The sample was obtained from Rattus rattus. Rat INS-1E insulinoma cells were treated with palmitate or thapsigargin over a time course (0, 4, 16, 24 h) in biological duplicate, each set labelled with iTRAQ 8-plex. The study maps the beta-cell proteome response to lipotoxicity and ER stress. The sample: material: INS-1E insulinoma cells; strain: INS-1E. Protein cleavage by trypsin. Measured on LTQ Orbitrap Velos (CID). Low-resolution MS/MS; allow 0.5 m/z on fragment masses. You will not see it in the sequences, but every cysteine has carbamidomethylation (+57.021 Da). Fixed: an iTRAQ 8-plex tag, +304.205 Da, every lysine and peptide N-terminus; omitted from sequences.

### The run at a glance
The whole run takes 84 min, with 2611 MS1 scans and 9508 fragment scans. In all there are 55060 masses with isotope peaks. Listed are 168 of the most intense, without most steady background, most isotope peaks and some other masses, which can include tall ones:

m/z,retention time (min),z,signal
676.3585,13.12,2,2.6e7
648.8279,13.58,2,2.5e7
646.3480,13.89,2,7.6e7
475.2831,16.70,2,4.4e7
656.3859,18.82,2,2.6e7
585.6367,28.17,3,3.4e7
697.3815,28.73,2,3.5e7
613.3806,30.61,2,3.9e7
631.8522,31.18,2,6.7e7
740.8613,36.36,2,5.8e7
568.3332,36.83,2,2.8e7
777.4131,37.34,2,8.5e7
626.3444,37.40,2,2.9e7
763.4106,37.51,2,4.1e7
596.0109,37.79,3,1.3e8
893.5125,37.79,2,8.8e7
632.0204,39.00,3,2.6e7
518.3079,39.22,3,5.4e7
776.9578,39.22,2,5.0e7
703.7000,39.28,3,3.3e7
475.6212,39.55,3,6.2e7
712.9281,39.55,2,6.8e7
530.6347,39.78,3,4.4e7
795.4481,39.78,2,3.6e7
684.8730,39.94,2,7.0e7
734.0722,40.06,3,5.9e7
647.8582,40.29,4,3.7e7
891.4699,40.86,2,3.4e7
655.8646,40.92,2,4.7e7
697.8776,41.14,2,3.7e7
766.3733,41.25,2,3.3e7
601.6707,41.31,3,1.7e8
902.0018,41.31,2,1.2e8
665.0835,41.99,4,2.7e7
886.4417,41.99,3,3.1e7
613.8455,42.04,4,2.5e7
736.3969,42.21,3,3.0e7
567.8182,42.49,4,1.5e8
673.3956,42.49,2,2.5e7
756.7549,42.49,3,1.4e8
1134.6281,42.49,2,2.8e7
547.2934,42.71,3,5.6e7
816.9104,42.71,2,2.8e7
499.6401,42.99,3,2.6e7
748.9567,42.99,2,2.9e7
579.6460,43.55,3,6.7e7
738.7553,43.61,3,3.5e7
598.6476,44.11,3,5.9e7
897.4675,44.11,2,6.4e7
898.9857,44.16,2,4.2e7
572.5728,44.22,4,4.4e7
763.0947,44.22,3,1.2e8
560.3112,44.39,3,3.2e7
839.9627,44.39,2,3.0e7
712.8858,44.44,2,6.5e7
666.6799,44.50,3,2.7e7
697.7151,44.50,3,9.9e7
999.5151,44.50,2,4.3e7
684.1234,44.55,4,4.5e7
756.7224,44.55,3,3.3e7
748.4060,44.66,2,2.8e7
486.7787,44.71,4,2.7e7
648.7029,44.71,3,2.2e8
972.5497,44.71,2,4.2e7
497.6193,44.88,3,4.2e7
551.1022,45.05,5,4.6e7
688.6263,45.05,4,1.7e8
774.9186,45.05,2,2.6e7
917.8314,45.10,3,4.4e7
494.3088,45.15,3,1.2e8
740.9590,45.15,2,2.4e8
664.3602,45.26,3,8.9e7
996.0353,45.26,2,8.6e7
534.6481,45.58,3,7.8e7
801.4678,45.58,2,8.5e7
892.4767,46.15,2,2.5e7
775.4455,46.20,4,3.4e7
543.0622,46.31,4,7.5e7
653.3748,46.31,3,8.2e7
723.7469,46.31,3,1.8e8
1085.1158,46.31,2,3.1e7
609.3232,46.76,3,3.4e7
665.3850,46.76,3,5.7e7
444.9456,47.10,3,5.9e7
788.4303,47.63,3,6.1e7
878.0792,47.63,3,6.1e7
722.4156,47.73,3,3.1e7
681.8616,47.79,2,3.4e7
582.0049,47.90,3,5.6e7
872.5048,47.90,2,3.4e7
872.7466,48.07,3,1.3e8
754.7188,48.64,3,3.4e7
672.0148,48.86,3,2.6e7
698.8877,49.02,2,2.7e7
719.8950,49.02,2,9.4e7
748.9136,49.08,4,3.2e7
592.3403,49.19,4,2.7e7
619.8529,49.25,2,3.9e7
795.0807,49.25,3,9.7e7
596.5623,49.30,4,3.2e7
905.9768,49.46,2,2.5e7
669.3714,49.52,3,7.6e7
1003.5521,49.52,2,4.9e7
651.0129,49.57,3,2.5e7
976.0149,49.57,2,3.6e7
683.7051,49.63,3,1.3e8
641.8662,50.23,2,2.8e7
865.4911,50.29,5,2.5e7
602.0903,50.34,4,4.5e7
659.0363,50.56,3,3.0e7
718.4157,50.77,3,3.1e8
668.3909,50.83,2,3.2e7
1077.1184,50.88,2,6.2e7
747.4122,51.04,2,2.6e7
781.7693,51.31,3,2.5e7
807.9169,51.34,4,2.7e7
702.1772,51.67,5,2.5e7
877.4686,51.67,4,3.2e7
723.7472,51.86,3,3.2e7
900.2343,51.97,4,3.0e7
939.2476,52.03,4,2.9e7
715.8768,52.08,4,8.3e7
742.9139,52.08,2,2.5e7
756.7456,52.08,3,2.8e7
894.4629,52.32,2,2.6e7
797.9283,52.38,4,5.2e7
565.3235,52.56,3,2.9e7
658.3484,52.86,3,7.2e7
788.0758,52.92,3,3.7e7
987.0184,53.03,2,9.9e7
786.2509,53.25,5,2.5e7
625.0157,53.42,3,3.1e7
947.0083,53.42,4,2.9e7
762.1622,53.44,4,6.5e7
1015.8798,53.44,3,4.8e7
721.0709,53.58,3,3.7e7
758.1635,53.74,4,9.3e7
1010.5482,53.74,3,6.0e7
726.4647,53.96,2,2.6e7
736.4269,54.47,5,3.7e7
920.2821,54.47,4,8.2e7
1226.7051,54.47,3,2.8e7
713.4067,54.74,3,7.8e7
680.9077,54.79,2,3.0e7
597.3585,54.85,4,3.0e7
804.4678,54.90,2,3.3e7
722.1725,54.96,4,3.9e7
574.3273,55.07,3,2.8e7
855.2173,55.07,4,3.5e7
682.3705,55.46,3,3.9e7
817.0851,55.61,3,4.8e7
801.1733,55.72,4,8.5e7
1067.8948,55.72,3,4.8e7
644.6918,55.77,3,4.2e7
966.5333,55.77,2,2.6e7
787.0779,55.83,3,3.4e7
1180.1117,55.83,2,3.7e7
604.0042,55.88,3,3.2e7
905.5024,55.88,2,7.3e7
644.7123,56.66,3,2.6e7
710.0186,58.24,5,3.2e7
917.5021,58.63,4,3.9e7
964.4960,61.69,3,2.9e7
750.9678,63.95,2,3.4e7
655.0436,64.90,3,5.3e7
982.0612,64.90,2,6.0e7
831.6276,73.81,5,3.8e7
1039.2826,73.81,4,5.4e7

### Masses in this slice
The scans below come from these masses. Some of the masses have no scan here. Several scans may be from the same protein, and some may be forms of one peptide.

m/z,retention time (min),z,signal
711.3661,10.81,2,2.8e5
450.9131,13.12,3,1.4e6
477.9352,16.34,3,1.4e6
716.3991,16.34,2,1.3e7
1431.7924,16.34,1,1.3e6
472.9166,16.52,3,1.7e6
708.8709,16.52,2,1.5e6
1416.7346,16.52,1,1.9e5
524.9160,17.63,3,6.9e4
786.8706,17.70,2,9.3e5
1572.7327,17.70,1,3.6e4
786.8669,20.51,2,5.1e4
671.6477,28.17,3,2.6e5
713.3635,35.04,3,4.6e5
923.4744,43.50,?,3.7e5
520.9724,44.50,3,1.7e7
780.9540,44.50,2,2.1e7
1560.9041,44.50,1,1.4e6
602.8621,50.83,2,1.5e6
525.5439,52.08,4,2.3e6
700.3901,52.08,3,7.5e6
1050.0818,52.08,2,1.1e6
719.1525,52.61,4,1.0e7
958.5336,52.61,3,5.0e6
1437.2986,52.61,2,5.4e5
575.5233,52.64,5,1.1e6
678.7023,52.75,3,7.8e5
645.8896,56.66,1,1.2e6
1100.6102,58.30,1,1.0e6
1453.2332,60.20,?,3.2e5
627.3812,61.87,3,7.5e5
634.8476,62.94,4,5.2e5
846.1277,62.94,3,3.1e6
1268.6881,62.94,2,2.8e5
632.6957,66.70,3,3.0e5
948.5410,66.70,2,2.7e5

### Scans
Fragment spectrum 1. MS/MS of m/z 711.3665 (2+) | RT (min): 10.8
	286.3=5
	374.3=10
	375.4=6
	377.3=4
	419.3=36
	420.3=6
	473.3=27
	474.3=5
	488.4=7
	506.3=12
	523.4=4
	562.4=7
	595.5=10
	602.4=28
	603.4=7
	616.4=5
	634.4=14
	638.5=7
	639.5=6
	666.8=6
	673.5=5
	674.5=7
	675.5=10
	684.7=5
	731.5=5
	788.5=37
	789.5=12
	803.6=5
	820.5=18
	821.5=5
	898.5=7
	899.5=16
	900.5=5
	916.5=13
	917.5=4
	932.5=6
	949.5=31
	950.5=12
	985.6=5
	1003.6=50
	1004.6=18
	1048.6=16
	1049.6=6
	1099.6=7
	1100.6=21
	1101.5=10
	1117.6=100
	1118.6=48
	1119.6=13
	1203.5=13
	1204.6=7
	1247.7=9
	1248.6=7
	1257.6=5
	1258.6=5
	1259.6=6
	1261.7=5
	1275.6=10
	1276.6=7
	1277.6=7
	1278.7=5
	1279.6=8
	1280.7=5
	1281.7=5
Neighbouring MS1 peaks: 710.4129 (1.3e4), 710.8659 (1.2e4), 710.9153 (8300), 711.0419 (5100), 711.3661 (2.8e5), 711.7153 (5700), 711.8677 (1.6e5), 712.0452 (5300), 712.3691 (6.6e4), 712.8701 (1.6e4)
Marked peaks:
- y9, 1003.6
- y7, 788.5
- b1, 419.3
- b6, 949.5
- y5, 602.4
- y4, 473.3
- y9 isotope, 1004.6
- b5, 820.5
- b7, 1048.6
- y8-NH3, 899.5
- b3, 634.4
- b8, 1119.6
- y8, 916.5
- b2, 506.3
- b6 isotope, 950.5
- y7 isotope, 789.5
- y3, 374.3
- b9, 1247.7
- b4-NH3, 674.5
- y5 isotope, 603.4
- b2-H2O, 488.4
- y8-H2O, 898.5
- b9 isotope, 1248.6
- b6-NH3, 932.5
- b1 isotope, 420.3
- b7 isotope, 1049.6
- b5 isotope, 821.5
- b4-H2O, 673.5
- y4 isotope, 474.3
- y9-H2O, 985.6
- b5-NH3, 803.6
- y8-NH3 isotope, 900.5
- y6, 731.5
- b3-H2O, 616.4
- y8 isotope, 917.5
Peptide candidates: {"NSQGEEVAQR": 0.99}

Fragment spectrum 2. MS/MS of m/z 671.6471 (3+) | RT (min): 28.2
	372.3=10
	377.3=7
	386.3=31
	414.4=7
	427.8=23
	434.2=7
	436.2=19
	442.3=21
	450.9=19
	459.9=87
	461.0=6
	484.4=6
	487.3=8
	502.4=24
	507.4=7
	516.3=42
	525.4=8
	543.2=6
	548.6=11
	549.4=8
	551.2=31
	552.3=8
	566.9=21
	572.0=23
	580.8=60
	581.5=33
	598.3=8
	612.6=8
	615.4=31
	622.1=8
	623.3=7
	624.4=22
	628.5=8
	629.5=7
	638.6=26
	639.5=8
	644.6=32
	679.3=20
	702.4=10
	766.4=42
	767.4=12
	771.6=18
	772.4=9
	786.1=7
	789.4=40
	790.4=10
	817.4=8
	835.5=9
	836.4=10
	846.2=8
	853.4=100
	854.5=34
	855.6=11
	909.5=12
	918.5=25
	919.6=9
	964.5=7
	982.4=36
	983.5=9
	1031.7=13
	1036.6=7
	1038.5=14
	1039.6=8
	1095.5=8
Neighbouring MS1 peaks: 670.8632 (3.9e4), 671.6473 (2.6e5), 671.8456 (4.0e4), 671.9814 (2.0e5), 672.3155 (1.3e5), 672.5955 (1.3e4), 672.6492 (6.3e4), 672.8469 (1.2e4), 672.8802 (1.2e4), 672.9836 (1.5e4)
Marked peaks:
- y7, 853.4
- b5 2+, 459.9
- b7 2+, 580.8
- b6 2+, 516.3
- y6, 766.4
- b11 2+, 789.4
- y8, 982.4
- y7 isotope, 854.5
- b8-H2O 2+, 615.4
- b4 2+, 386.3
- y4, 551.2
- b5, 918.5
- b7-H2O 2+, 572.0
- b8 2+, 624.4
- b1, 442.3
- y5, 679.3
- y3, 436.2
- b4, 771.6
- b6, 1031.7
- y6 isotope, 767.4
- y9 2+, 548.6
- y8 isotope, 983.5
- b4 isotope, 772.4
- b5 isotope, 919.6
- y10 2+, 622.1
- y4 isotope, 552.3
- a3, 628.5
- y9, 1095.5
- b2-H2O, 525.4
- y8-H2O, 964.5
- a1, 414.4
Peptide candidates: {"HTLDM(+15.99)LESSQDNM(+15.99)R": 0.99}

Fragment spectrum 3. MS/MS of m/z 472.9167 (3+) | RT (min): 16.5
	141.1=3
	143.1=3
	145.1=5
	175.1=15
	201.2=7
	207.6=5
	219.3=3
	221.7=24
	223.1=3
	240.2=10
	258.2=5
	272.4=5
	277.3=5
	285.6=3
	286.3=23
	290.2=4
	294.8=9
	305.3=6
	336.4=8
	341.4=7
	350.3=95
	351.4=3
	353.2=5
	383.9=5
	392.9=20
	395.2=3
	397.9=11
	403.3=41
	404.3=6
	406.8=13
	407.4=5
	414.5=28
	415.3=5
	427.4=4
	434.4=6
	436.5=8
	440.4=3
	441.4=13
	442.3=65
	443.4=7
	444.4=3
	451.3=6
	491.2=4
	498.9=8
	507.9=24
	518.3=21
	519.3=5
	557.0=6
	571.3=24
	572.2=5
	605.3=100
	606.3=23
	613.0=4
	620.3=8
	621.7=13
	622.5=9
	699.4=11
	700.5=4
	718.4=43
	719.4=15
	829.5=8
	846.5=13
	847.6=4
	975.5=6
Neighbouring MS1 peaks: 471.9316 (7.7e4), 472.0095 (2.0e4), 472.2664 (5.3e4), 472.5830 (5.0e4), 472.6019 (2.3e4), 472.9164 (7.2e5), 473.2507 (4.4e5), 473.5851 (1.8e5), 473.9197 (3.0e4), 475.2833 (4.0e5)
Marked peaks:
- y5, 605.3
- b3 2+, 350.3
- b1, 442.3
- y6, 718.4
- y3, 403.3
- b2, 571.3
- b1 2+, 221.7
- b6 2+, 507.9
- b2 2+, 286.3
- y5 isotope, 606.3
- y4, 518.3
- y1, 175.1
- y6 isotope, 719.4
- b4 2+, 406.8
- b8 2+, 621.7
- b5-H2O 2+, 441.4
- y7, 846.5
- b4-H2O 2+, 397.9
- b3, 699.4
- b6-H2O 2+, 498.9
- b1 isotope, 443.4
- y3 isotope, 404.3
- y8, 975.5
- y4 isotope, 519.3
- b2 isotope, 572.2
- y7 isotope, 847.6
- y2, 290.2
- b3 isotope, 700.5
Peptide candidates: {"HEQISDLDR": 0.99}

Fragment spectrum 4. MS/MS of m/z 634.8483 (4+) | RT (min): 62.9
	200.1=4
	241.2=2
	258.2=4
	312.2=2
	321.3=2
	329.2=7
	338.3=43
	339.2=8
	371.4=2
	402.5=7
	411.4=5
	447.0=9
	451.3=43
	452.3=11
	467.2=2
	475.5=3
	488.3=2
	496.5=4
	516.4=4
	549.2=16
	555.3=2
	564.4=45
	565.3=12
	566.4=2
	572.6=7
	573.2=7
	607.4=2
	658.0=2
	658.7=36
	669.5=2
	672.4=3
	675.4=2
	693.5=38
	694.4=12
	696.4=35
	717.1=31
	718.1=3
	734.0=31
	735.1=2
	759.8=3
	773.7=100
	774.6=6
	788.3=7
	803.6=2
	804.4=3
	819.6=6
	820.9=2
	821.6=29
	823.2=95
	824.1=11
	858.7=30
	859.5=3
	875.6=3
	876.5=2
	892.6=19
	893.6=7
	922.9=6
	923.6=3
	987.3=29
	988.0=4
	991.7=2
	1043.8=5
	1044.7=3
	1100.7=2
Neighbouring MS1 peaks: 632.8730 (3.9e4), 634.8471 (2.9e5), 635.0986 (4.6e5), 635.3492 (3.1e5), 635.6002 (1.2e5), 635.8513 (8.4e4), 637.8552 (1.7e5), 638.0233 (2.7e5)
Marked peaks:
- b11 2+, 773.7
- b12 2+, 823.2
- y4, 564.4
- y2, 338.3
- y3, 451.3
- y5, 693.5
- b10 2+, 717.1
- b13 2+, 858.7
- b15 2+, 987.3
- y6, 821.6
- y7, 892.6
- b7 2+, 549.2
- y5 isotope, 694.4
- y4 isotope, 565.3
- y3 isotope, 452.3
- y7 2+, 447.0
- y7 isotope, 893.6
- y6 2+, 411.4
- b16 2+, 1043.8
- y8 2+, 496.5
- y7-NH3, 875.6
- y6-NH3, 804.4
- y2-NH3, 321.3
- y5-H2O, 675.4
- y8, 991.7
- y7-NH3 isotope, 876.5
Peptide candidates: {"INLLSHDYGDIVAQELLYR": 0.99}

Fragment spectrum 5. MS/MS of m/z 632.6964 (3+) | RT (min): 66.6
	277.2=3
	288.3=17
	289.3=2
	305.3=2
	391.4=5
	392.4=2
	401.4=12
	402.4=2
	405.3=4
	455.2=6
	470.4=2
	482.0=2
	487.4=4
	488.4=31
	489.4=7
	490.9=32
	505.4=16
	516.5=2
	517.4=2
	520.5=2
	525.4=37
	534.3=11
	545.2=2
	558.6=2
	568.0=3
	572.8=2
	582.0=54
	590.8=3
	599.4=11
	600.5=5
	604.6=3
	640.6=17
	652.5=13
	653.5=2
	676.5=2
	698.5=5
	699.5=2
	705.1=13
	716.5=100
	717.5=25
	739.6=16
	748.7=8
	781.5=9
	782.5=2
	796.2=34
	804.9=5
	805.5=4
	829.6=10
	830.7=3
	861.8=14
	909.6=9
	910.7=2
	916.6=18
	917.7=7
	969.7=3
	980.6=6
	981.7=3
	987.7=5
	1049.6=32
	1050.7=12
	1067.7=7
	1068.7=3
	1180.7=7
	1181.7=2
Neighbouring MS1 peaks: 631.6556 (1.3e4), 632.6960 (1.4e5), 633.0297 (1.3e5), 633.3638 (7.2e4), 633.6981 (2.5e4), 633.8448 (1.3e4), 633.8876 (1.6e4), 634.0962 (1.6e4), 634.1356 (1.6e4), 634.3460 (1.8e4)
Marked peaks:
- y6, 716.5
- b8-H2O 2+, 582.0
- b7-H2O 2+, 525.4
- b12-H2O 2+, 796.2
- b7-H2O, 1049.6
- b6 2+, 490.9
- y4, 488.4
- y6 isotope, 717.5
- y8, 916.6
- b9 2+, 640.6
- y2, 288.3
- b2, 505.4
- b11-H2O 2+, 739.6
- b13 2+, 861.8
- b10 2+, 705.1
- b3, 652.5
- y3, 401.4
- b7-H2O isotope, 1050.7
- y5-H2O, 599.4
- b7 2+, 534.3
- y7, 829.6
- b4, 781.5
- b5, 909.6
- b11 2+, 748.7
- y4 isotope, 489.4
- b7, 1067.7
- b8, 1180.7
- y8 isotope, 917.7
- b6, 980.6
- y6-H2O, 698.5
- y9, 987.7
- b2-H2O, 487.4
- y7 isotope, 830.7
- b6 isotope, 981.7
- y9-H2O, 969.7
- b7 isotope, 1068.7
- b1, 392.4
- b8 isotope, 1181.7
- b5 isotope, 910.7
- b3 isotope, 653.5
- b4 isotope, 782.5
- y6-H2O isotope, 699.5
- y3 isotope, 402.4
Peptide candidates: {"SIFEQASIVESLLR": 0.99}

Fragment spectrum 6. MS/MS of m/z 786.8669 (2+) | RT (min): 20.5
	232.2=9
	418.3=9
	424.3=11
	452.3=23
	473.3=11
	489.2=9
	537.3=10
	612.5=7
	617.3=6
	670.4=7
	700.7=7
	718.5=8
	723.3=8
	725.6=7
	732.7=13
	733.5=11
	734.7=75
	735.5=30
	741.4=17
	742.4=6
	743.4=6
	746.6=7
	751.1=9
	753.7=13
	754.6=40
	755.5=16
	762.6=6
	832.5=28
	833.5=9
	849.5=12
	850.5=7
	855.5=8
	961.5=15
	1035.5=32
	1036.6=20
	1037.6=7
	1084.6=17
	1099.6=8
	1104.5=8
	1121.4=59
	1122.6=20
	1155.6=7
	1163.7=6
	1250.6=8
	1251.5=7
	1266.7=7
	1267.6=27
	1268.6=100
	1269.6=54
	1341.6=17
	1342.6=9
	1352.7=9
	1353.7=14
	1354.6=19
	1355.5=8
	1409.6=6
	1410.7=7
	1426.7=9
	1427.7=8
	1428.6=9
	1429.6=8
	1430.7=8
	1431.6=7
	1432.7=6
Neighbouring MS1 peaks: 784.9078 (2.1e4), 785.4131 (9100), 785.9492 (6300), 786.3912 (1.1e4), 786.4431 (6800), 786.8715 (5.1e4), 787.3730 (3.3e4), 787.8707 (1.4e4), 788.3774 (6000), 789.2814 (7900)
Marked peaks:
- y10, 1121.4
- y8, 832.5
- b1, 452.3
- y10 isotope, 1122.6
- b9, 1341.6
- b3, 741.4
- b6, 1084.6
- y9, 961.5
- a1, 424.3
- y8 isotope, 833.5
- y2, 232.2
- b9 isotope, 1342.6
- y4, 418.3
- y5, 489.2
- b4, 855.5
- y10-NH3, 1104.5
- b3-H2O, 723.3
- y7, 718.5
- b2, 612.5
- b7, 1155.6
- b3 isotope, 742.4
- y6, 617.3
Peptide candidates: {"FCENTQAGEGR": 0.99}

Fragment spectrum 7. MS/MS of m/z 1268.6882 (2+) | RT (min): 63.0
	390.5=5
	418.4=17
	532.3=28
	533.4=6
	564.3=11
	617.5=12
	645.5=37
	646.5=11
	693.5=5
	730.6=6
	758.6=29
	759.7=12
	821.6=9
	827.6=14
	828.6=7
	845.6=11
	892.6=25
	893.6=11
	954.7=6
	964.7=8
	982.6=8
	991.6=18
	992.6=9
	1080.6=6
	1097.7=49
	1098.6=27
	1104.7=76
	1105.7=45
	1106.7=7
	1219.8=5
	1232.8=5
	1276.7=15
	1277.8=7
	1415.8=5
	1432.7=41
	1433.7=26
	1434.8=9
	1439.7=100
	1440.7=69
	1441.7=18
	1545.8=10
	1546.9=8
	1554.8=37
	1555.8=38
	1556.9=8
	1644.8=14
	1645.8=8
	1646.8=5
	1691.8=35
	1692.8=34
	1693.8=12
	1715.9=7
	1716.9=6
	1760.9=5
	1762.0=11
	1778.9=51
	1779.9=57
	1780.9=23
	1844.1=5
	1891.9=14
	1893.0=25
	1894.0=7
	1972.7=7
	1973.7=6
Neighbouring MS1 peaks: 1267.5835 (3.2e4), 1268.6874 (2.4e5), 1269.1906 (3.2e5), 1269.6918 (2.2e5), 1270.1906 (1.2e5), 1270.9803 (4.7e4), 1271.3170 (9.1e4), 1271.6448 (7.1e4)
Same neutral mass as scan 4, in a different charge state and at about the same time. Recurring here: scan 4's y4, y5, y6, y7 and y8.
Marked peaks:
- y12, 1439.7
- y9, 1104.7
- y12 isotope, 1440.7
- y15 isotope, 1779.9
- y15, 1778.9
- b7, 1097.7
- y9 isotope, 1105.7
- b10, 1432.7
- y13 isotope, 1555.8
- b3, 645.5
- y13, 1554.8
- y14, 1691.8
- y14 isotope, 1692.8
- b4, 758.6
- b2, 532.3
- b7 isotope, 1098.6
- b10 isotope, 1433.7
- y7, 892.6
- y8, 991.6
- b1, 418.4
- y11, 1276.7
- y16, 1891.9
- b5-H2O, 827.6
- b12, 1644.8
- a3, 617.5
- b4 isotope, 759.7
- y15-NH3, 1762.0
- y7 isotope, 893.6
- b5, 845.6
- b3 isotope, 646.5
- y4, 564.3
- b11, 1545.8
- y8 isotope, 992.6
- y6, 821.6
- b6, 982.6
- b11 isotope, 1546.9
- b12 isotope, 1645.8
- b6-H2O, 964.7
- b13, 1715.9
- y11 isotope, 1277.8
- b2 isotope, 533.4
- b7-NH3, 1080.6
- a4, 730.6
- b13 isotope, 1716.9
- a6, 954.7
- b14, 1844.1
- b10-NH3, 1415.8
- y5, 693.5
- a8, 1232.8
- a1, 390.5
- y10, 1219.8
- y15-H2O, 1760.9
Peptide candidates: {"INLLSHDYGDIVAQELLYR": 0.99}

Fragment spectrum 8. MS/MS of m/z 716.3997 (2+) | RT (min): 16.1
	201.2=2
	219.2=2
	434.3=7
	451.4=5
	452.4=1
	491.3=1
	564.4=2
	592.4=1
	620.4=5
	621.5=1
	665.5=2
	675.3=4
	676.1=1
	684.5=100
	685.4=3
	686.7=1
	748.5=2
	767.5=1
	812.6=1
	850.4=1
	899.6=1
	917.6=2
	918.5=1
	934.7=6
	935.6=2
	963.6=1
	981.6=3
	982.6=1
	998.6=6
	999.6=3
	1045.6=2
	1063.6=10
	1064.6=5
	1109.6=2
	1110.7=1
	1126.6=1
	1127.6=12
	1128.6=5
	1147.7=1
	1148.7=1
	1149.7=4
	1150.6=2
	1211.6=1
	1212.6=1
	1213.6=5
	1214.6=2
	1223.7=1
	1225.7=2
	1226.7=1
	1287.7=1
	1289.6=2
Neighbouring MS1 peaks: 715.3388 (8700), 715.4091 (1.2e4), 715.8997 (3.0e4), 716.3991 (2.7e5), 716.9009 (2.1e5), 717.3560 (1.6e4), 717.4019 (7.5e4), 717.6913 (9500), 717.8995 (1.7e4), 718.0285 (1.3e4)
Marked peaks:
- y6, 998.6
- y1, 451.4
- b3, 620.4
- y6 isotope, 999.6
- y2, 564.4
- y3, 665.5
- y1 isotope, 452.4
- b3 isotope, 621.5
Peptide candidates: {"EGEM(+15.99)TLK": 0.90}

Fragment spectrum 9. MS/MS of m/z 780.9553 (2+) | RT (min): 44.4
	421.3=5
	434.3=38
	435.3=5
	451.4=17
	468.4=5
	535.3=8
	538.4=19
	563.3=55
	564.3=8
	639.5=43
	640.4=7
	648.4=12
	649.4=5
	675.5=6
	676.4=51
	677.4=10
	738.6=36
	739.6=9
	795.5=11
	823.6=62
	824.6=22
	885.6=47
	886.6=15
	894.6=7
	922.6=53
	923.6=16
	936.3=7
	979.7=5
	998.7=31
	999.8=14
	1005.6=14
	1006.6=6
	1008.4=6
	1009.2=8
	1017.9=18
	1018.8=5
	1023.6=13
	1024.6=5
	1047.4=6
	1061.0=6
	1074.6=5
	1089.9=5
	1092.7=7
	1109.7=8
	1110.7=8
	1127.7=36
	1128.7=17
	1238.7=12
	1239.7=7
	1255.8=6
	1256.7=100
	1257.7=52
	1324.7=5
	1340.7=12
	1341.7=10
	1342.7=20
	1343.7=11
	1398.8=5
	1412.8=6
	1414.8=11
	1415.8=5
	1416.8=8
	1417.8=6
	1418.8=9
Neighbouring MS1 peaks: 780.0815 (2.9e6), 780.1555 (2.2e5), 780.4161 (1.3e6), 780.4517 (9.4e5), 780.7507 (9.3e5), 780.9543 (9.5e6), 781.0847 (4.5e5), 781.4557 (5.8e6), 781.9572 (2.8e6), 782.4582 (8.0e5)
Marked peaks:
- b4, 823.6
- b2, 563.3
- b5, 922.6
- b3, 676.4
- y5, 885.6
- y3, 639.5
- b1, 434.3
- y4, 738.6
- y7, 1127.7
- y6, 998.7
- b4 isotope, 824.6
- y2, 538.4
- y1, 451.4
- y7 isotope, 1128.7
- b5 isotope, 923.6
- y5 isotope, 886.6
- y6 isotope, 999.8
- b6-H2O, 1005.6
- b6, 1023.6
- a3, 648.4
- a4, 795.5
- b3 isotope, 677.4
- y4 isotope, 739.6
- b7, 1110.7
- b2 isotope, 564.3
- a2, 535.3
- y7-H2O, 1109.7
- y3 isotope, 640.4
- b7-H2O, 1092.7
- a5, 894.6
- b1 isotope, 435.3
- b6 isotope, 1024.6
Peptide candidates: {"EELFVTSK": 0.99}

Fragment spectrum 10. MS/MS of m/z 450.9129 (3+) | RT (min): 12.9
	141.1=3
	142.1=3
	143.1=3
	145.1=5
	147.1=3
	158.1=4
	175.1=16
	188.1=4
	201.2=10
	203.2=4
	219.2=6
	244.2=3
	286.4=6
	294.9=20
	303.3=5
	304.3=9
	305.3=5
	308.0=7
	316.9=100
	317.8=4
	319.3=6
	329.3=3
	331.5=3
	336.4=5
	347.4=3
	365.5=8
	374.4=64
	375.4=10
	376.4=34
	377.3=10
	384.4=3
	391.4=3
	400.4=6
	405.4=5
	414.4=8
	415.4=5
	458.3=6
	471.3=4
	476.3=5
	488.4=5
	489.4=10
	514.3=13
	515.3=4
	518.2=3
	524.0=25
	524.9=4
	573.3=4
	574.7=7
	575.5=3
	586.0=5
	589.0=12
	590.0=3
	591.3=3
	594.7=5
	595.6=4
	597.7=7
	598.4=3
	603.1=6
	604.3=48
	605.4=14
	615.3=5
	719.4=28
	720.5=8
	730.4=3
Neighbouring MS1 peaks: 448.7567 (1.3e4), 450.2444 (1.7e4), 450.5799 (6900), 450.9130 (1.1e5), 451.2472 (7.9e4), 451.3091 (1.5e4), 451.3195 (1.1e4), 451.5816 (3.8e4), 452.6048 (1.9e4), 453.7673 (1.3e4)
Marked peaks:
- y5 2+, 316.9
- y6 2+, 374.4
- b3, 604.3
- b1, 376.4
- b4, 719.4
- y1, 175.1
- b3 isotope, 605.4
- y4-NH3, 514.3
- b8 2+, 589.0
- b1 isotope, 377.3
- b2, 489.4
- y2, 304.3
- b4 isotope, 720.5
- y1-NH3, 158.1
Peptide candidates: {"ALDDTARER": 0.98}

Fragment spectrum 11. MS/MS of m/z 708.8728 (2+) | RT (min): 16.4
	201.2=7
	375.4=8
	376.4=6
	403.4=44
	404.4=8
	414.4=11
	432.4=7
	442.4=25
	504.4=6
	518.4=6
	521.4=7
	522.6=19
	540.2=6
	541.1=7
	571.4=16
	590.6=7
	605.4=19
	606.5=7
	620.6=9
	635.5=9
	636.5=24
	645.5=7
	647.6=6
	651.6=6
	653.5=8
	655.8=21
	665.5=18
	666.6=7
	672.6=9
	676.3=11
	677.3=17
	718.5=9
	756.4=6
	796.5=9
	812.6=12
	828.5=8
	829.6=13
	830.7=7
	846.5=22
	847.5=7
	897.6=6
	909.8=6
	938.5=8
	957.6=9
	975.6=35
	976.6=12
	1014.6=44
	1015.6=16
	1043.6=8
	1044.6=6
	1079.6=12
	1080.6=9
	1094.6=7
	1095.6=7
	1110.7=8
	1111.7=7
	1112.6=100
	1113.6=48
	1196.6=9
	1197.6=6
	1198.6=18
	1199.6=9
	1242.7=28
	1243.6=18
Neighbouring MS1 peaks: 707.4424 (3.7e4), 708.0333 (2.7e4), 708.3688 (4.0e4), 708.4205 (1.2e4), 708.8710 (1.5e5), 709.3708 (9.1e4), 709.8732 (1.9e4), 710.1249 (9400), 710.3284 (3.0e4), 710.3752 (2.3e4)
The same neutral mass as scan 3, in a different charge state and at about the same time. The peaks in common include that scan's b1, b2, y3, y4, y5, y6, y7 and y8.
Marked peaks:
- b6, 1014.6
- y3, 403.4
- y8, 975.6
- b8, 1242.7
- b1, 442.4
- y7, 846.5
- y5, 605.4
- b8 isotope, 1243.6
- b2, 571.4
- b6 isotope, 1015.6
- y7-NH3, 829.6
- y8 isotope, 976.6
- b4, 812.6
- a1, 414.4
- y8-H2O, 957.6
- y6, 718.5
- b7-NH3, 1110.7
- y3 isotope, 404.4
- y7-H2O, 828.5
- y7 isotope, 847.5
- y7-NH3 isotope, 830.7
- y5 isotope, 606.5
- b7-NH3 isotope, 1111.7
- y4, 518.4
Peptide candidates: {"HEQISDLDR": 0.99}

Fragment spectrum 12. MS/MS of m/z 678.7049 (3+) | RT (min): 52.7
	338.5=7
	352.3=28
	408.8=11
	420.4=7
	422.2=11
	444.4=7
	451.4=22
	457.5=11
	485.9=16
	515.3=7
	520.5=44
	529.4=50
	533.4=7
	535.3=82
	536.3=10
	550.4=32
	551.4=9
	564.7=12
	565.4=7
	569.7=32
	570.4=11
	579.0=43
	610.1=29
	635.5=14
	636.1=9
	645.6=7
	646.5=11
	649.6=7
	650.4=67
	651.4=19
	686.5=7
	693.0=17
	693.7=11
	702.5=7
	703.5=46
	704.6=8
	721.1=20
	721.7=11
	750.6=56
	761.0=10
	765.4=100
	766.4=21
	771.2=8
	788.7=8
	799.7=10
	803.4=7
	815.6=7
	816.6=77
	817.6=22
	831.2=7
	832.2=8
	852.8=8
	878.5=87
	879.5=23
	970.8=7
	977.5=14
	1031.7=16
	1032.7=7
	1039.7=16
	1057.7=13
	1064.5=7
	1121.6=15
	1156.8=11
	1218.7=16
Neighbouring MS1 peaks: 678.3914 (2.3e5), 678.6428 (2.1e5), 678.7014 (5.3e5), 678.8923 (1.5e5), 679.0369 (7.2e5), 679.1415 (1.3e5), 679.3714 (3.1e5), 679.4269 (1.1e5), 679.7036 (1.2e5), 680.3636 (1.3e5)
Marked peaks:
- y6, 765.4
- y7, 878.5
- y4, 535.3
- b4, 816.6
- y5, 650.4
- b11 2+, 750.6
- b7 2+, 529.4
- b3, 703.5
- b7-H2O 2+, 520.5
- b8 2+, 579.0
- y11 2+, 610.1
- b3 2+, 352.3
- y7 isotope, 879.5
- b4 isotope, 817.6
- y6 isotope, 766.4
- y5 isotope, 651.4
- b10 2+, 693.0
- b7-H2O, 1039.7
- y11, 1218.7
- b6 2+, 485.9
- y10, 1121.6
- y8, 977.5
- b9 2+, 635.5
- b7, 1057.7
- b4 2+, 408.8
- b8, 1156.8
- b5 2+, 457.5
- y3, 422.2
- y4 isotope, 536.3
- b4-NH3, 799.7
- a4, 788.7
- b3 isotope, 704.6
- b3-NH3, 686.5
- y9, 1064.5
- b6, 970.8
Peptide candidates: {"RLEIPGSVLDDLCSR": 0.99}

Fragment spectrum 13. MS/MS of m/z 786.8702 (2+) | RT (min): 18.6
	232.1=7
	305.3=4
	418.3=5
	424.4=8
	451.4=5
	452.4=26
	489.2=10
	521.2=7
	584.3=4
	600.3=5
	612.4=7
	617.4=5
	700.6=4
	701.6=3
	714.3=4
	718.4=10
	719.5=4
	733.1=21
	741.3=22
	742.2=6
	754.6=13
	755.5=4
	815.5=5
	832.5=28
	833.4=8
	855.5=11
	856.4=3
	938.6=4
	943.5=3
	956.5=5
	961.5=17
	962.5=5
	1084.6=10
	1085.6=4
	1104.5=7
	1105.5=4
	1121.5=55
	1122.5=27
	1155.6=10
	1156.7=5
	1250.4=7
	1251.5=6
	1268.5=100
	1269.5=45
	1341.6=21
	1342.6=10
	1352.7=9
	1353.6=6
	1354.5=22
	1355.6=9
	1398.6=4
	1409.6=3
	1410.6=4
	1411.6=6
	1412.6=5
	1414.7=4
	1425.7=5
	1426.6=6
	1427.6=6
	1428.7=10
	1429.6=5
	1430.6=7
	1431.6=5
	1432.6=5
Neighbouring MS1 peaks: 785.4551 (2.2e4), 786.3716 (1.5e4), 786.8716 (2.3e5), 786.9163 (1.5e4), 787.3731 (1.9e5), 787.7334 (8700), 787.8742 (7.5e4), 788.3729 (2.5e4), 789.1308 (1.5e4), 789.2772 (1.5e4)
Same precursor as scan 6, but 2 min earlier. Shared peaks include that scan's y2, y4, y5, y6, y7, y8, y9 and y10.
Marked peaks:
- y10, 1121.5
- y8, 832.5
- y10 isotope, 1122.5
- b1, 452.4
- b3, 741.3
- b9, 1341.6
- y9, 961.5
- b4, 855.5
- y7, 718.4
- y5, 489.2
- b6, 1084.6
- b9 isotope, 1342.6
- b7, 1155.6
- y8 isotope, 833.4
- a1, 424.4
- y2, 232.1
- b2, 612.4
- y10-NH3, 1104.5
- b3 isotope, 742.2
- y6, 617.4
- y8-NH3, 815.5
- y6-NH3, 600.3
- y4, 418.3
- b5, 956.5
- y9 isotope, 962.5
- b7 isotope, 1156.7
- a2, 584.3
- b6 isotope, 1085.6
- y7 isotope, 719.5
- y10-NH3 isotope, 1105.5
- b10, 1398.6
- b5-H2O, 938.6
- b4 isotope, 856.4
- y9-H2O, 943.5
Peptide candidates: {"FCENTQAGEGR": 0.99}

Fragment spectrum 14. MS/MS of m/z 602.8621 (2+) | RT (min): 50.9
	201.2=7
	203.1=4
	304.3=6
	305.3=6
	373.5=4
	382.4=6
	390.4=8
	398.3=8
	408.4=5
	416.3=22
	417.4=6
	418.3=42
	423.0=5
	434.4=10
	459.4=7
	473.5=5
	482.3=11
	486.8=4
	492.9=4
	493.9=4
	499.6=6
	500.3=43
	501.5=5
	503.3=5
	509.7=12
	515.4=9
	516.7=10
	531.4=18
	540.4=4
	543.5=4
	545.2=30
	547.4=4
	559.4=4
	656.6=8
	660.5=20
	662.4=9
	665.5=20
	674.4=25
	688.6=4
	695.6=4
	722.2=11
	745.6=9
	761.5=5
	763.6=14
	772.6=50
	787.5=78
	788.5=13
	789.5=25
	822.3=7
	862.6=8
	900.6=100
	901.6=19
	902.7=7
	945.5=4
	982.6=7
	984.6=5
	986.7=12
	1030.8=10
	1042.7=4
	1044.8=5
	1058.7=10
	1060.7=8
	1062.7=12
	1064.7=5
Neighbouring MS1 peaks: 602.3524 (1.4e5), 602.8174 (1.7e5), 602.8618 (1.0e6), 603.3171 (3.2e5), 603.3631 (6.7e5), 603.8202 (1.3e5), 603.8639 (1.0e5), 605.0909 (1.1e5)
Marked peaks:
- y6, 787.5
- b1, 418.3
- y4, 545.2
- b4, 789.5
- y5, 674.4
- y3, 416.3
- b3, 660.5
- b2, 531.4
- y6 isotope, 788.5
- b6, 1030.8
- a1, 390.4
- y3-H2O, 398.3
- y3 isotope, 417.4
- a2, 503.3
- a4, 761.5
Peptide candidates: {"LLEELQR": 0.85, "something else": 0.15}

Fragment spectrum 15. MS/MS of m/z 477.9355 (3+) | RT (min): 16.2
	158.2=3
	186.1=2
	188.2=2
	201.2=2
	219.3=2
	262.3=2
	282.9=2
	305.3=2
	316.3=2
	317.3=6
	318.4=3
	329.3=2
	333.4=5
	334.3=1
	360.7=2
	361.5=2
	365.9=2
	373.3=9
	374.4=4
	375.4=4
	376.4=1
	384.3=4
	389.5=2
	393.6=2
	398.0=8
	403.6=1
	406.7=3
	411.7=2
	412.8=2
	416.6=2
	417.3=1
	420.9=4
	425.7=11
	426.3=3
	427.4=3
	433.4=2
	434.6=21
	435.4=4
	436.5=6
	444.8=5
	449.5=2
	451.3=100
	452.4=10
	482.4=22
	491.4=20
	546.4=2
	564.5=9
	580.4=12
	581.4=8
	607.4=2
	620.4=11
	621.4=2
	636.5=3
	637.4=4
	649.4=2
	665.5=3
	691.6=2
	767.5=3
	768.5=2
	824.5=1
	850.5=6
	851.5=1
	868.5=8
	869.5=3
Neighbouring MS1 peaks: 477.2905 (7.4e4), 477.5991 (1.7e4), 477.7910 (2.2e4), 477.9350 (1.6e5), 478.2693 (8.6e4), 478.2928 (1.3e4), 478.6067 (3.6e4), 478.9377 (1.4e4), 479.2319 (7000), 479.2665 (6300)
Same neutral mass as scan 8, in a different charge state and at about the same time. The peaks in common include that scan's b3, y1, y2 and y3.
Marked peaks:
- y1, 451.3
- b6-H2O 2+, 482.4
- b5 2+, 434.6
- b2 or b6 2+, 491.4
- b3, 620.4
- b5-H2O 2+, 425.7
- y1 isotope, 452.4
- y2, 564.5
- y4-H2O 2+, 398.0
- b5, 868.5
- b5-H2O, 850.5
- y3 2+, 333.4
- b4 2+, 384.3
- b4, 767.5
- b5 isotope, 869.5
- y4 2+, 406.7
- y3, 665.5
- b3 isotope, 621.4
- y2 2+, 282.9
- b4 isotope, 768.5
- b5-H2O isotope, 851.5
Peptide candidates: {"EGEM(+15.99)TLK": 0.99}

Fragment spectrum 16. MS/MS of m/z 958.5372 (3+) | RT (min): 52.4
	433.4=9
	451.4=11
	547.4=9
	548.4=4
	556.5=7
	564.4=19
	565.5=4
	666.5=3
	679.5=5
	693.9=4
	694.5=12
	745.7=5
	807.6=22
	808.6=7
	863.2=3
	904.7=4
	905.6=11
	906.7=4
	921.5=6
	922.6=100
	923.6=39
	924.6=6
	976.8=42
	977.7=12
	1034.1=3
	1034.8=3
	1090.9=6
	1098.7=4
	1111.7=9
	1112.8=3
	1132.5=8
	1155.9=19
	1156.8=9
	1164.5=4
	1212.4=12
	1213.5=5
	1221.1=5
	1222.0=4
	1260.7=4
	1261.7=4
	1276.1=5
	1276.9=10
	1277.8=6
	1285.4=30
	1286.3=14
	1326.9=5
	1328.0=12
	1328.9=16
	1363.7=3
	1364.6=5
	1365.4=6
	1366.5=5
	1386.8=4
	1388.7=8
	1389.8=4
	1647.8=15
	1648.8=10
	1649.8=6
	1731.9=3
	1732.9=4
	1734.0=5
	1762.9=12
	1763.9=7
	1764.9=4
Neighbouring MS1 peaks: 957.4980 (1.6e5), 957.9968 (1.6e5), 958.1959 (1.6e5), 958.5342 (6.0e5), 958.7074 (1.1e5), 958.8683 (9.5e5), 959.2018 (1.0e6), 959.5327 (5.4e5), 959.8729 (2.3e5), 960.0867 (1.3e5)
Marked peaks:
- b5, 922.6
- y11 2+, 976.8
- b5 isotope, 923.6
- b4 or y8 2+, 807.6
- y2, 564.4
- b14 2+, 1155.9
- b11, 1647.8
- b12, 1762.9
- b3, 694.5
- b15 2+ or y15-H2O 2+, 1212.4
- b5-NH3, 905.6
- y1, 451.4
- b11 isotope, 1648.8
- b1 or y1-H2O, 433.4
- y4, 1111.7
- b2, 547.4
- b7, 1132.5
- y4 2+, 556.5
- b12 isotope, 1763.9
- y13 2+, 1090.9
- y15 2+, 1221.1
- y3, 679.5
- y2 isotope, 565.5
- y14 2+, 1164.5
- y6, 1386.8
- b8, 1260.7
- b2 isotope, 548.4
- b8 isotope, 1261.7
- b5-NH3 isotope, 906.7
- b5-H2O, 904.7
- y4 isotope, 1112.8
- y12 2+, 1034.1
- a3, 666.5
Peptide candidates: {"QNFIDPLQNLCDKDLK": 0.99}

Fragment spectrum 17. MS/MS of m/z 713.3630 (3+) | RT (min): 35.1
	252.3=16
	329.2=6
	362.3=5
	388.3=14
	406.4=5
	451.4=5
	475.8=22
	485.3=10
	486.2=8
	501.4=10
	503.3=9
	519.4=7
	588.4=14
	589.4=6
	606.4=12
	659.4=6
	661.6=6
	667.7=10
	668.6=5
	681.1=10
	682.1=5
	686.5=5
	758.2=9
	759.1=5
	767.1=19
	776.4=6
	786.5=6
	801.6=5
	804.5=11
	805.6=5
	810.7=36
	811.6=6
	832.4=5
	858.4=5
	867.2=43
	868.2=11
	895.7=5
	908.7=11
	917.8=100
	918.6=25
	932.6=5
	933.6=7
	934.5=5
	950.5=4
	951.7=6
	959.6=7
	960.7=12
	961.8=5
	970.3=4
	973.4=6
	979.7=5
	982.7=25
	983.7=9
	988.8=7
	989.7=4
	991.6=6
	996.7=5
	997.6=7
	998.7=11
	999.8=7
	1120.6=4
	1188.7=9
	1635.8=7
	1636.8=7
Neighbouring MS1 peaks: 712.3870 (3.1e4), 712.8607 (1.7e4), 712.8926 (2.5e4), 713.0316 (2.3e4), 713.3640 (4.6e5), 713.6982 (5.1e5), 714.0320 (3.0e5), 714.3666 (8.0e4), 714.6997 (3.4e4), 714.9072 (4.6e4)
Marked peaks:
- y16 2+, 867.2
- y15 2+, 810.7
- b16 2+, 982.7
- y8 2+, 475.8
- y14 2+, 767.1
- y4 2+, 252.3
- b3-H2O, 588.4
- b3, 606.4
- a7, 960.7
- b5, 804.5
- y12 2+, 667.7
- y4-H2O, 485.3
- b2-H2O, 501.4
- y14-H2O 2+, 758.2
- y4, 503.3
- b9, 1188.7
- b13, 1635.8
- b2, 519.4
- b13 isotope, 1636.8
- b5-H2O, 786.5
- b3-H2O isotope, 589.4
- b1, 406.4
- b5 isotope, 805.6
- y8, 950.5
Peptide candidates: {"TLSPTPSAEGFQDGRDR": 0.99}

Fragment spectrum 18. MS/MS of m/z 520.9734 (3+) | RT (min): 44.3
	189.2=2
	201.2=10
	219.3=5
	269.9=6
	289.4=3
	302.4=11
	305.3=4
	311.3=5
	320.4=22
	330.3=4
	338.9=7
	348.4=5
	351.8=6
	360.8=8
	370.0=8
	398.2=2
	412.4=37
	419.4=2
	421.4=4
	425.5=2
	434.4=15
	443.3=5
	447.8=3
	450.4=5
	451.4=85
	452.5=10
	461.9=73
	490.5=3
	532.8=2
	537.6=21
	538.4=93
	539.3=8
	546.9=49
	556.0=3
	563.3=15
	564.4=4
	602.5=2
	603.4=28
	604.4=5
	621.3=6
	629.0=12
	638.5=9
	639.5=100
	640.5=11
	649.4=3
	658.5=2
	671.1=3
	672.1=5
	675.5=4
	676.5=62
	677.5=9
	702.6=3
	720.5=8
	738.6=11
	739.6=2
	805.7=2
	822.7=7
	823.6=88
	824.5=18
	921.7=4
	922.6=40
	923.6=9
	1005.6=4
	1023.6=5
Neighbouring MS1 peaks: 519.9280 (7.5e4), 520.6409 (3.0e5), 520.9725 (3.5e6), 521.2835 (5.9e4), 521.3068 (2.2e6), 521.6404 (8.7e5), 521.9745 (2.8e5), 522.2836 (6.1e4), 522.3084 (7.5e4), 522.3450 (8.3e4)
Same neutral mass as scan 9, in a different charge state and at about the same time. Shared peaks include scan 9's b3, b4, b5, b6, y1, y2, y3 and y4.
Marked peaks:
- y3, 639.5
- y2, 538.4
- b4, 823.6
- y1, 451.4
- b5 2+, 461.9
- b3, 676.5
- b7-H2O 2+, 546.9
- b5, 922.6
- b4 2+, 412.4
- y3 2+, 320.4
- b4 isotope, 824.5
- b2, 563.3
- b1 or y5-H2O 2+, 434.4
- y3 isotope, 640.5
- y4, 738.6
- y1 isotope, 452.5
- b5 isotope, 923.6
- b3 isotope, 677.5
- y2 isotope, 539.3
- y4 2+, 370.0
- y4-H2O, 720.5
- y5 2+, 443.3
- b6, 1023.6
- b6-H2O, 1005.6
- y4 isotope, 739.6
- b3-H2O, 658.5
Peptide candidates: {"EELFVTSK": 0.99}

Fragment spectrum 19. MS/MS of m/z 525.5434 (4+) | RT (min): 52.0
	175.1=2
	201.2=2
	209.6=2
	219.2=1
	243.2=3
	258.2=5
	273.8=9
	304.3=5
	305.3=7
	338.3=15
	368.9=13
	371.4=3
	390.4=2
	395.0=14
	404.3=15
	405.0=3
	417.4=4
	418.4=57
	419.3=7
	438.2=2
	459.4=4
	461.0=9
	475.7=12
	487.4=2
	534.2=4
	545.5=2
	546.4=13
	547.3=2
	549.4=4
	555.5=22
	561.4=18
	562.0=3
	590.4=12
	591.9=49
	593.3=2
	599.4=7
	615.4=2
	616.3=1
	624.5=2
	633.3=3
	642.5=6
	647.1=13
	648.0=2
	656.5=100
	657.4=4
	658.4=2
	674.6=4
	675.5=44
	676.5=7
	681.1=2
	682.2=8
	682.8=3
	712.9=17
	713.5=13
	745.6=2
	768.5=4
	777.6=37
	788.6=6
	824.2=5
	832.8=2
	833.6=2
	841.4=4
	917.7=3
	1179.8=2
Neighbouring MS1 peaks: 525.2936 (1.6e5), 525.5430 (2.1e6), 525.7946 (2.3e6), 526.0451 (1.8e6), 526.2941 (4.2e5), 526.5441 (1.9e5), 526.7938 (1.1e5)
Marked peaks:
- y8 2+, 656.5
- b1, 418.4
- y7 2+, 591.9
- b3, 675.5
- y10 2+, 777.6
- y11-H2O 3+, 555.5
- y11 3+, 561.4
- y9 2+, 712.9
- b3 2+, 338.3
- y4 2+, 404.3
- b4 2+ or y7 3+, 395.0
- y3 2+, 368.9
- b8 2+, 647.1
- b2, 546.4
- b7 2+, 590.4
- y9 3+, 475.7
- y5 2+, 461.0
- b2 2+, 273.8
- b9 2+, 682.2
- b3 isotope, 676.5
- b1 isotope, 419.3
- b4, 788.6
- y2, 304.3
- y11 2+, 841.4
- y10-H2O 2+, 768.5
- b5, 917.7
- y1, 175.1
- a1, 390.4
- b2 isotope, 547.3
Peptide candidates: {"IQELEDM(+15.99)LAKER": 0.99}

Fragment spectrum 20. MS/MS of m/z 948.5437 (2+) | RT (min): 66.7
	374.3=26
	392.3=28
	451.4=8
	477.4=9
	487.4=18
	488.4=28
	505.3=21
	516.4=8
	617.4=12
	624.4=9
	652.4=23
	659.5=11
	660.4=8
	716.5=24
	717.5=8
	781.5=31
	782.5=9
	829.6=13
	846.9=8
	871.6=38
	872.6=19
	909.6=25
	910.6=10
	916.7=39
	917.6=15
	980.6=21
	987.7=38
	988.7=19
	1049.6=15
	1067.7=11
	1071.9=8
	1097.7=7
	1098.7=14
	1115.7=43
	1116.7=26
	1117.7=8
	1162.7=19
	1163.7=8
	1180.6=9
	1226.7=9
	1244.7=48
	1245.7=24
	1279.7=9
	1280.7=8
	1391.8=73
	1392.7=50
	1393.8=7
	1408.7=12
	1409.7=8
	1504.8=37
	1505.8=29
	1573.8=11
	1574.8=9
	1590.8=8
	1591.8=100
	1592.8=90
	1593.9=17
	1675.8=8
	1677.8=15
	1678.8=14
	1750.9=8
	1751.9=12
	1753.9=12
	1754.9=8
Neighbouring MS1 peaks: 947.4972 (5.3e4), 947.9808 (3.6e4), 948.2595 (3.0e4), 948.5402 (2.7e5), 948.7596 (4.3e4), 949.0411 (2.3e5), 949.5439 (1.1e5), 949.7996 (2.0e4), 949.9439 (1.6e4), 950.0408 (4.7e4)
Same neutral mass as scan 5, at another charge and at about the same time. The peaks in common include that scan's b6, b7, b8, y4, y6, y7, y8 and y9.
Marked peaks:
- y12, 1391.8
- y12 isotope, 1392.7
- y11, 1244.7
- y10, 1115.7
- y8, 916.7
- y9, 987.7
- y13, 1504.8
- b4, 781.5
- y13 isotope, 1505.8
- b1, 392.3
- y4, 488.4
- y10 isotope, 1116.7
- b5, 909.6
- y11 isotope, 1245.7
- y6, 716.5
- b3, 652.4
- b2, 505.3
- b6, 980.6
- b8-H2O, 1162.7
- y9 isotope, 988.7
- b2-H2O, 487.4
- b7-H2O, 1049.6
- y8 isotope, 917.6
- y10-NH3, 1098.7
- y7, 829.6
- y5, 617.4
- b10, 1408.7
- b7, 1067.7
- b5 isotope, 910.6
- a2, 477.4
- b9, 1279.7
- b4 isotope, 782.5
- a3, 624.4
- y11-H2O, 1226.7
- b8, 1180.6
- b10 isotope, 1409.7
- b9 isotope, 1280.7
- y6 isotope, 717.5
- b12-H2O, 1590.8
- y10-H2O, 1097.7
Peptide candidates: {"SIFEQASIVESLLR": 0.99}

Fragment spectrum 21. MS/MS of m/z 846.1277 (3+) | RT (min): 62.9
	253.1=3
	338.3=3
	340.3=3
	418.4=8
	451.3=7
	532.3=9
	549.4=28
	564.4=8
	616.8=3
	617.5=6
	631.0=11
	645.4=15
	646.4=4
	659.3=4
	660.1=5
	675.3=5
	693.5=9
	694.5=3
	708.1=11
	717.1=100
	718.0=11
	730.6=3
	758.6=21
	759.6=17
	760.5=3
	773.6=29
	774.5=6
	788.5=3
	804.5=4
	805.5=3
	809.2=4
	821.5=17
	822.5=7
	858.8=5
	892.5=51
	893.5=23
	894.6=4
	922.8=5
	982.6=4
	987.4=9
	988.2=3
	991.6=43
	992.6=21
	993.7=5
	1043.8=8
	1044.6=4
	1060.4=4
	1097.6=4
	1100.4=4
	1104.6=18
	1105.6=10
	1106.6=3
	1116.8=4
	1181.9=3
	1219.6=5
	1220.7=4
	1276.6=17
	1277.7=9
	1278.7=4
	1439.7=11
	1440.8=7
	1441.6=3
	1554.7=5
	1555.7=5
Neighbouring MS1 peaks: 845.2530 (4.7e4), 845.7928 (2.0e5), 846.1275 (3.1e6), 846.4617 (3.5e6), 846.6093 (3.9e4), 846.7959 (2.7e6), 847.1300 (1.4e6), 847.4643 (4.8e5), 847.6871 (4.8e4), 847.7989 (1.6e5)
The same neutral mass as scan 7, at another charge and at about the same time. Shared peaks include scan 7's y6, y7, y8, y9, y10, y11, y12 and y13.
Marked peaks:
- b10 2+, 717.1
- y7, 892.5
- y8, 991.6
- b11 2+, 773.6
- b7 2+, 549.4
- y7 isotope, 893.5
- b4, 758.6
- y8 isotope, 992.6
- y9, 1104.6
- y6, 821.5
- y11, 1276.6
- b3, 645.4
- y12, 1439.7
- b8 2+, 631.0
- b10-H2O 2+, 708.1
- y9 isotope, 1105.6
- b15 2+, 987.4
- y5, 693.5
- b2, 532.3
- y11 isotope, 1277.7
- b1, 418.4
- b16 2+, 1043.8
- y4, 564.4
- y6 isotope, 822.5
- y3, 451.3
- y12 isotope, 1440.8
- a3, 617.5
- b14 2+, 922.8
- y13 isotope, 1555.7
- y13, 1554.7
- b13 2+, 858.8
- y10, 1219.6
- y6-NH3, 804.5
- b3 isotope, 646.4
- b7, 1097.6
- y18 2+, 1060.4
- y10 isotope, 1220.7
- b6, 982.6
- b18 2+, 1181.9
- y5 isotope, 694.5
- y6-NH3 isotope, 805.5
- y2, 338.3
- a4, 730.6
Peptide candidates: {"INLLSHDYGDIVAQELLYR": 0.99}

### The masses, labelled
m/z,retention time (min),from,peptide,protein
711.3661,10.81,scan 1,NSQGEEVAQR,Lmnb1
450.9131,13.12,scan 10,ALDDTARER,Lmnb1
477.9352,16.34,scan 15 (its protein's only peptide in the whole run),EGEM(+15.99)TLK,Psma4 (rests on one peptide)
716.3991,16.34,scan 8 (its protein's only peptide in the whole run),EGEM(+15.99)TLK,Psma4 (rests on one peptide)
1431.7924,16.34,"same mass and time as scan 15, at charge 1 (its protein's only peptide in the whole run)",EGEM(+15.99)TLK,Psma4 (rests on one peptide)
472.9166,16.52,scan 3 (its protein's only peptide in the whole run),HEQISDLDR,Tpp2 (rests on one peptide)
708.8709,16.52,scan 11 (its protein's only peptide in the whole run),HEQISDLDR,Tpp2 (rests on one peptide)
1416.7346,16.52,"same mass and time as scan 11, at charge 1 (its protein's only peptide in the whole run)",HEQISDLDR,Tpp2 (rests on one peptide)
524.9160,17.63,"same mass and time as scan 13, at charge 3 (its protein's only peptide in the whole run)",FCENTQAGEGR,Glg1 (rests on one peptide)
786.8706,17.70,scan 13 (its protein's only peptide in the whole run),FCENTQAGEGR,Glg1 (rests on one peptide)
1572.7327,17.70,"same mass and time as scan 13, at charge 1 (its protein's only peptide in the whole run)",FCENTQAGEGR,Glg1 (rests on one peptide)
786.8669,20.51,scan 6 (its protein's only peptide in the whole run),FCENTQAGEGR,Glg1 (rests on one peptide)
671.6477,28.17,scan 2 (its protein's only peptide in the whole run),HTLDM(+15.99)LESSQDNM(+15.99)R,Plcl2 (rests on one peptide)
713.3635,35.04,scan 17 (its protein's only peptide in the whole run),TLSPTPSAEGFQDGRDR,Ablim1 (rests on one peptide)
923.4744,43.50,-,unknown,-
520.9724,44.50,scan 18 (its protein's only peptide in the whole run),EELFVTSK,Akr1a1 (rests on one peptide)
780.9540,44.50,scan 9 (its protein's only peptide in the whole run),EELFVTSK,Akr1a1 (rests on one peptide)
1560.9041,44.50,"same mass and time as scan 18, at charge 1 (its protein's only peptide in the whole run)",EELFVTSK,Akr1a1 (rests on one peptide)
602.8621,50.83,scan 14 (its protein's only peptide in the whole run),LLEELQR,Sbf1 (rests on one peptide)
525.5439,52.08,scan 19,IQELEDM(+15.99)LAKER,Lmnb1
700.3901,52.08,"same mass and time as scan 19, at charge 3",IQELEDM(+15.99)LAKER,Lmnb1
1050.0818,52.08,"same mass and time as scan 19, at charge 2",IQELEDM(+15.99)LAKER,Lmnb1
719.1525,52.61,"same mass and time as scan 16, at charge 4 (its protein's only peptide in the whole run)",QNFIDPLQNLCDKDLK,Sh3gl1 (rests on one peptide)
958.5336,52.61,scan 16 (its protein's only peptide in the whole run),QNFIDPLQNLCDKDLK,Sh3gl1 (rests on one peptide)
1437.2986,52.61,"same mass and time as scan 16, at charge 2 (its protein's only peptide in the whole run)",QNFIDPLQNLCDKDLK,Sh3gl1 (rests on one peptide)
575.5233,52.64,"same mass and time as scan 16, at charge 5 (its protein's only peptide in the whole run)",QNFIDPLQNLCDKDLK,Sh3gl1 (rests on one peptide)
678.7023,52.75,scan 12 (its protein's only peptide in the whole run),RLEIPGSVLDDLCSR,Dcp2 (rests on one peptide)
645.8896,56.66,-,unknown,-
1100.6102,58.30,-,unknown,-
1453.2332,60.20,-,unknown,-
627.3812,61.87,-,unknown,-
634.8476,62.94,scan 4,INLLSHDYGDIVAQELLYR,Mest
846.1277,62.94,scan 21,INLLSHDYGDIVAQELLYR,Mest
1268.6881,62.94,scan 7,INLLSHDYGDIVAQELLYR,Mest
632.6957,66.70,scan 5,SIFEQASIVESLLR,Mest
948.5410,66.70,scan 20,SIFEQASIVESLLR,Mest

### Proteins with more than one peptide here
- Scans 1, 10 and 19: 3 peptides of Lamin-B1 (Lmnb1, P70615, Rattus norvegicus). These scans cover residues 92-100, 321-332 and 533-542 of its 587 residues.
- Scans 4, 5, 7, 20 and 21: 2 peptides of Mesoderm-specific transcript homolog protein (Mest, Q6P5P5, Rattus norvegicus). These scans cover residues 119-132 and 141-159 of its 335 residues.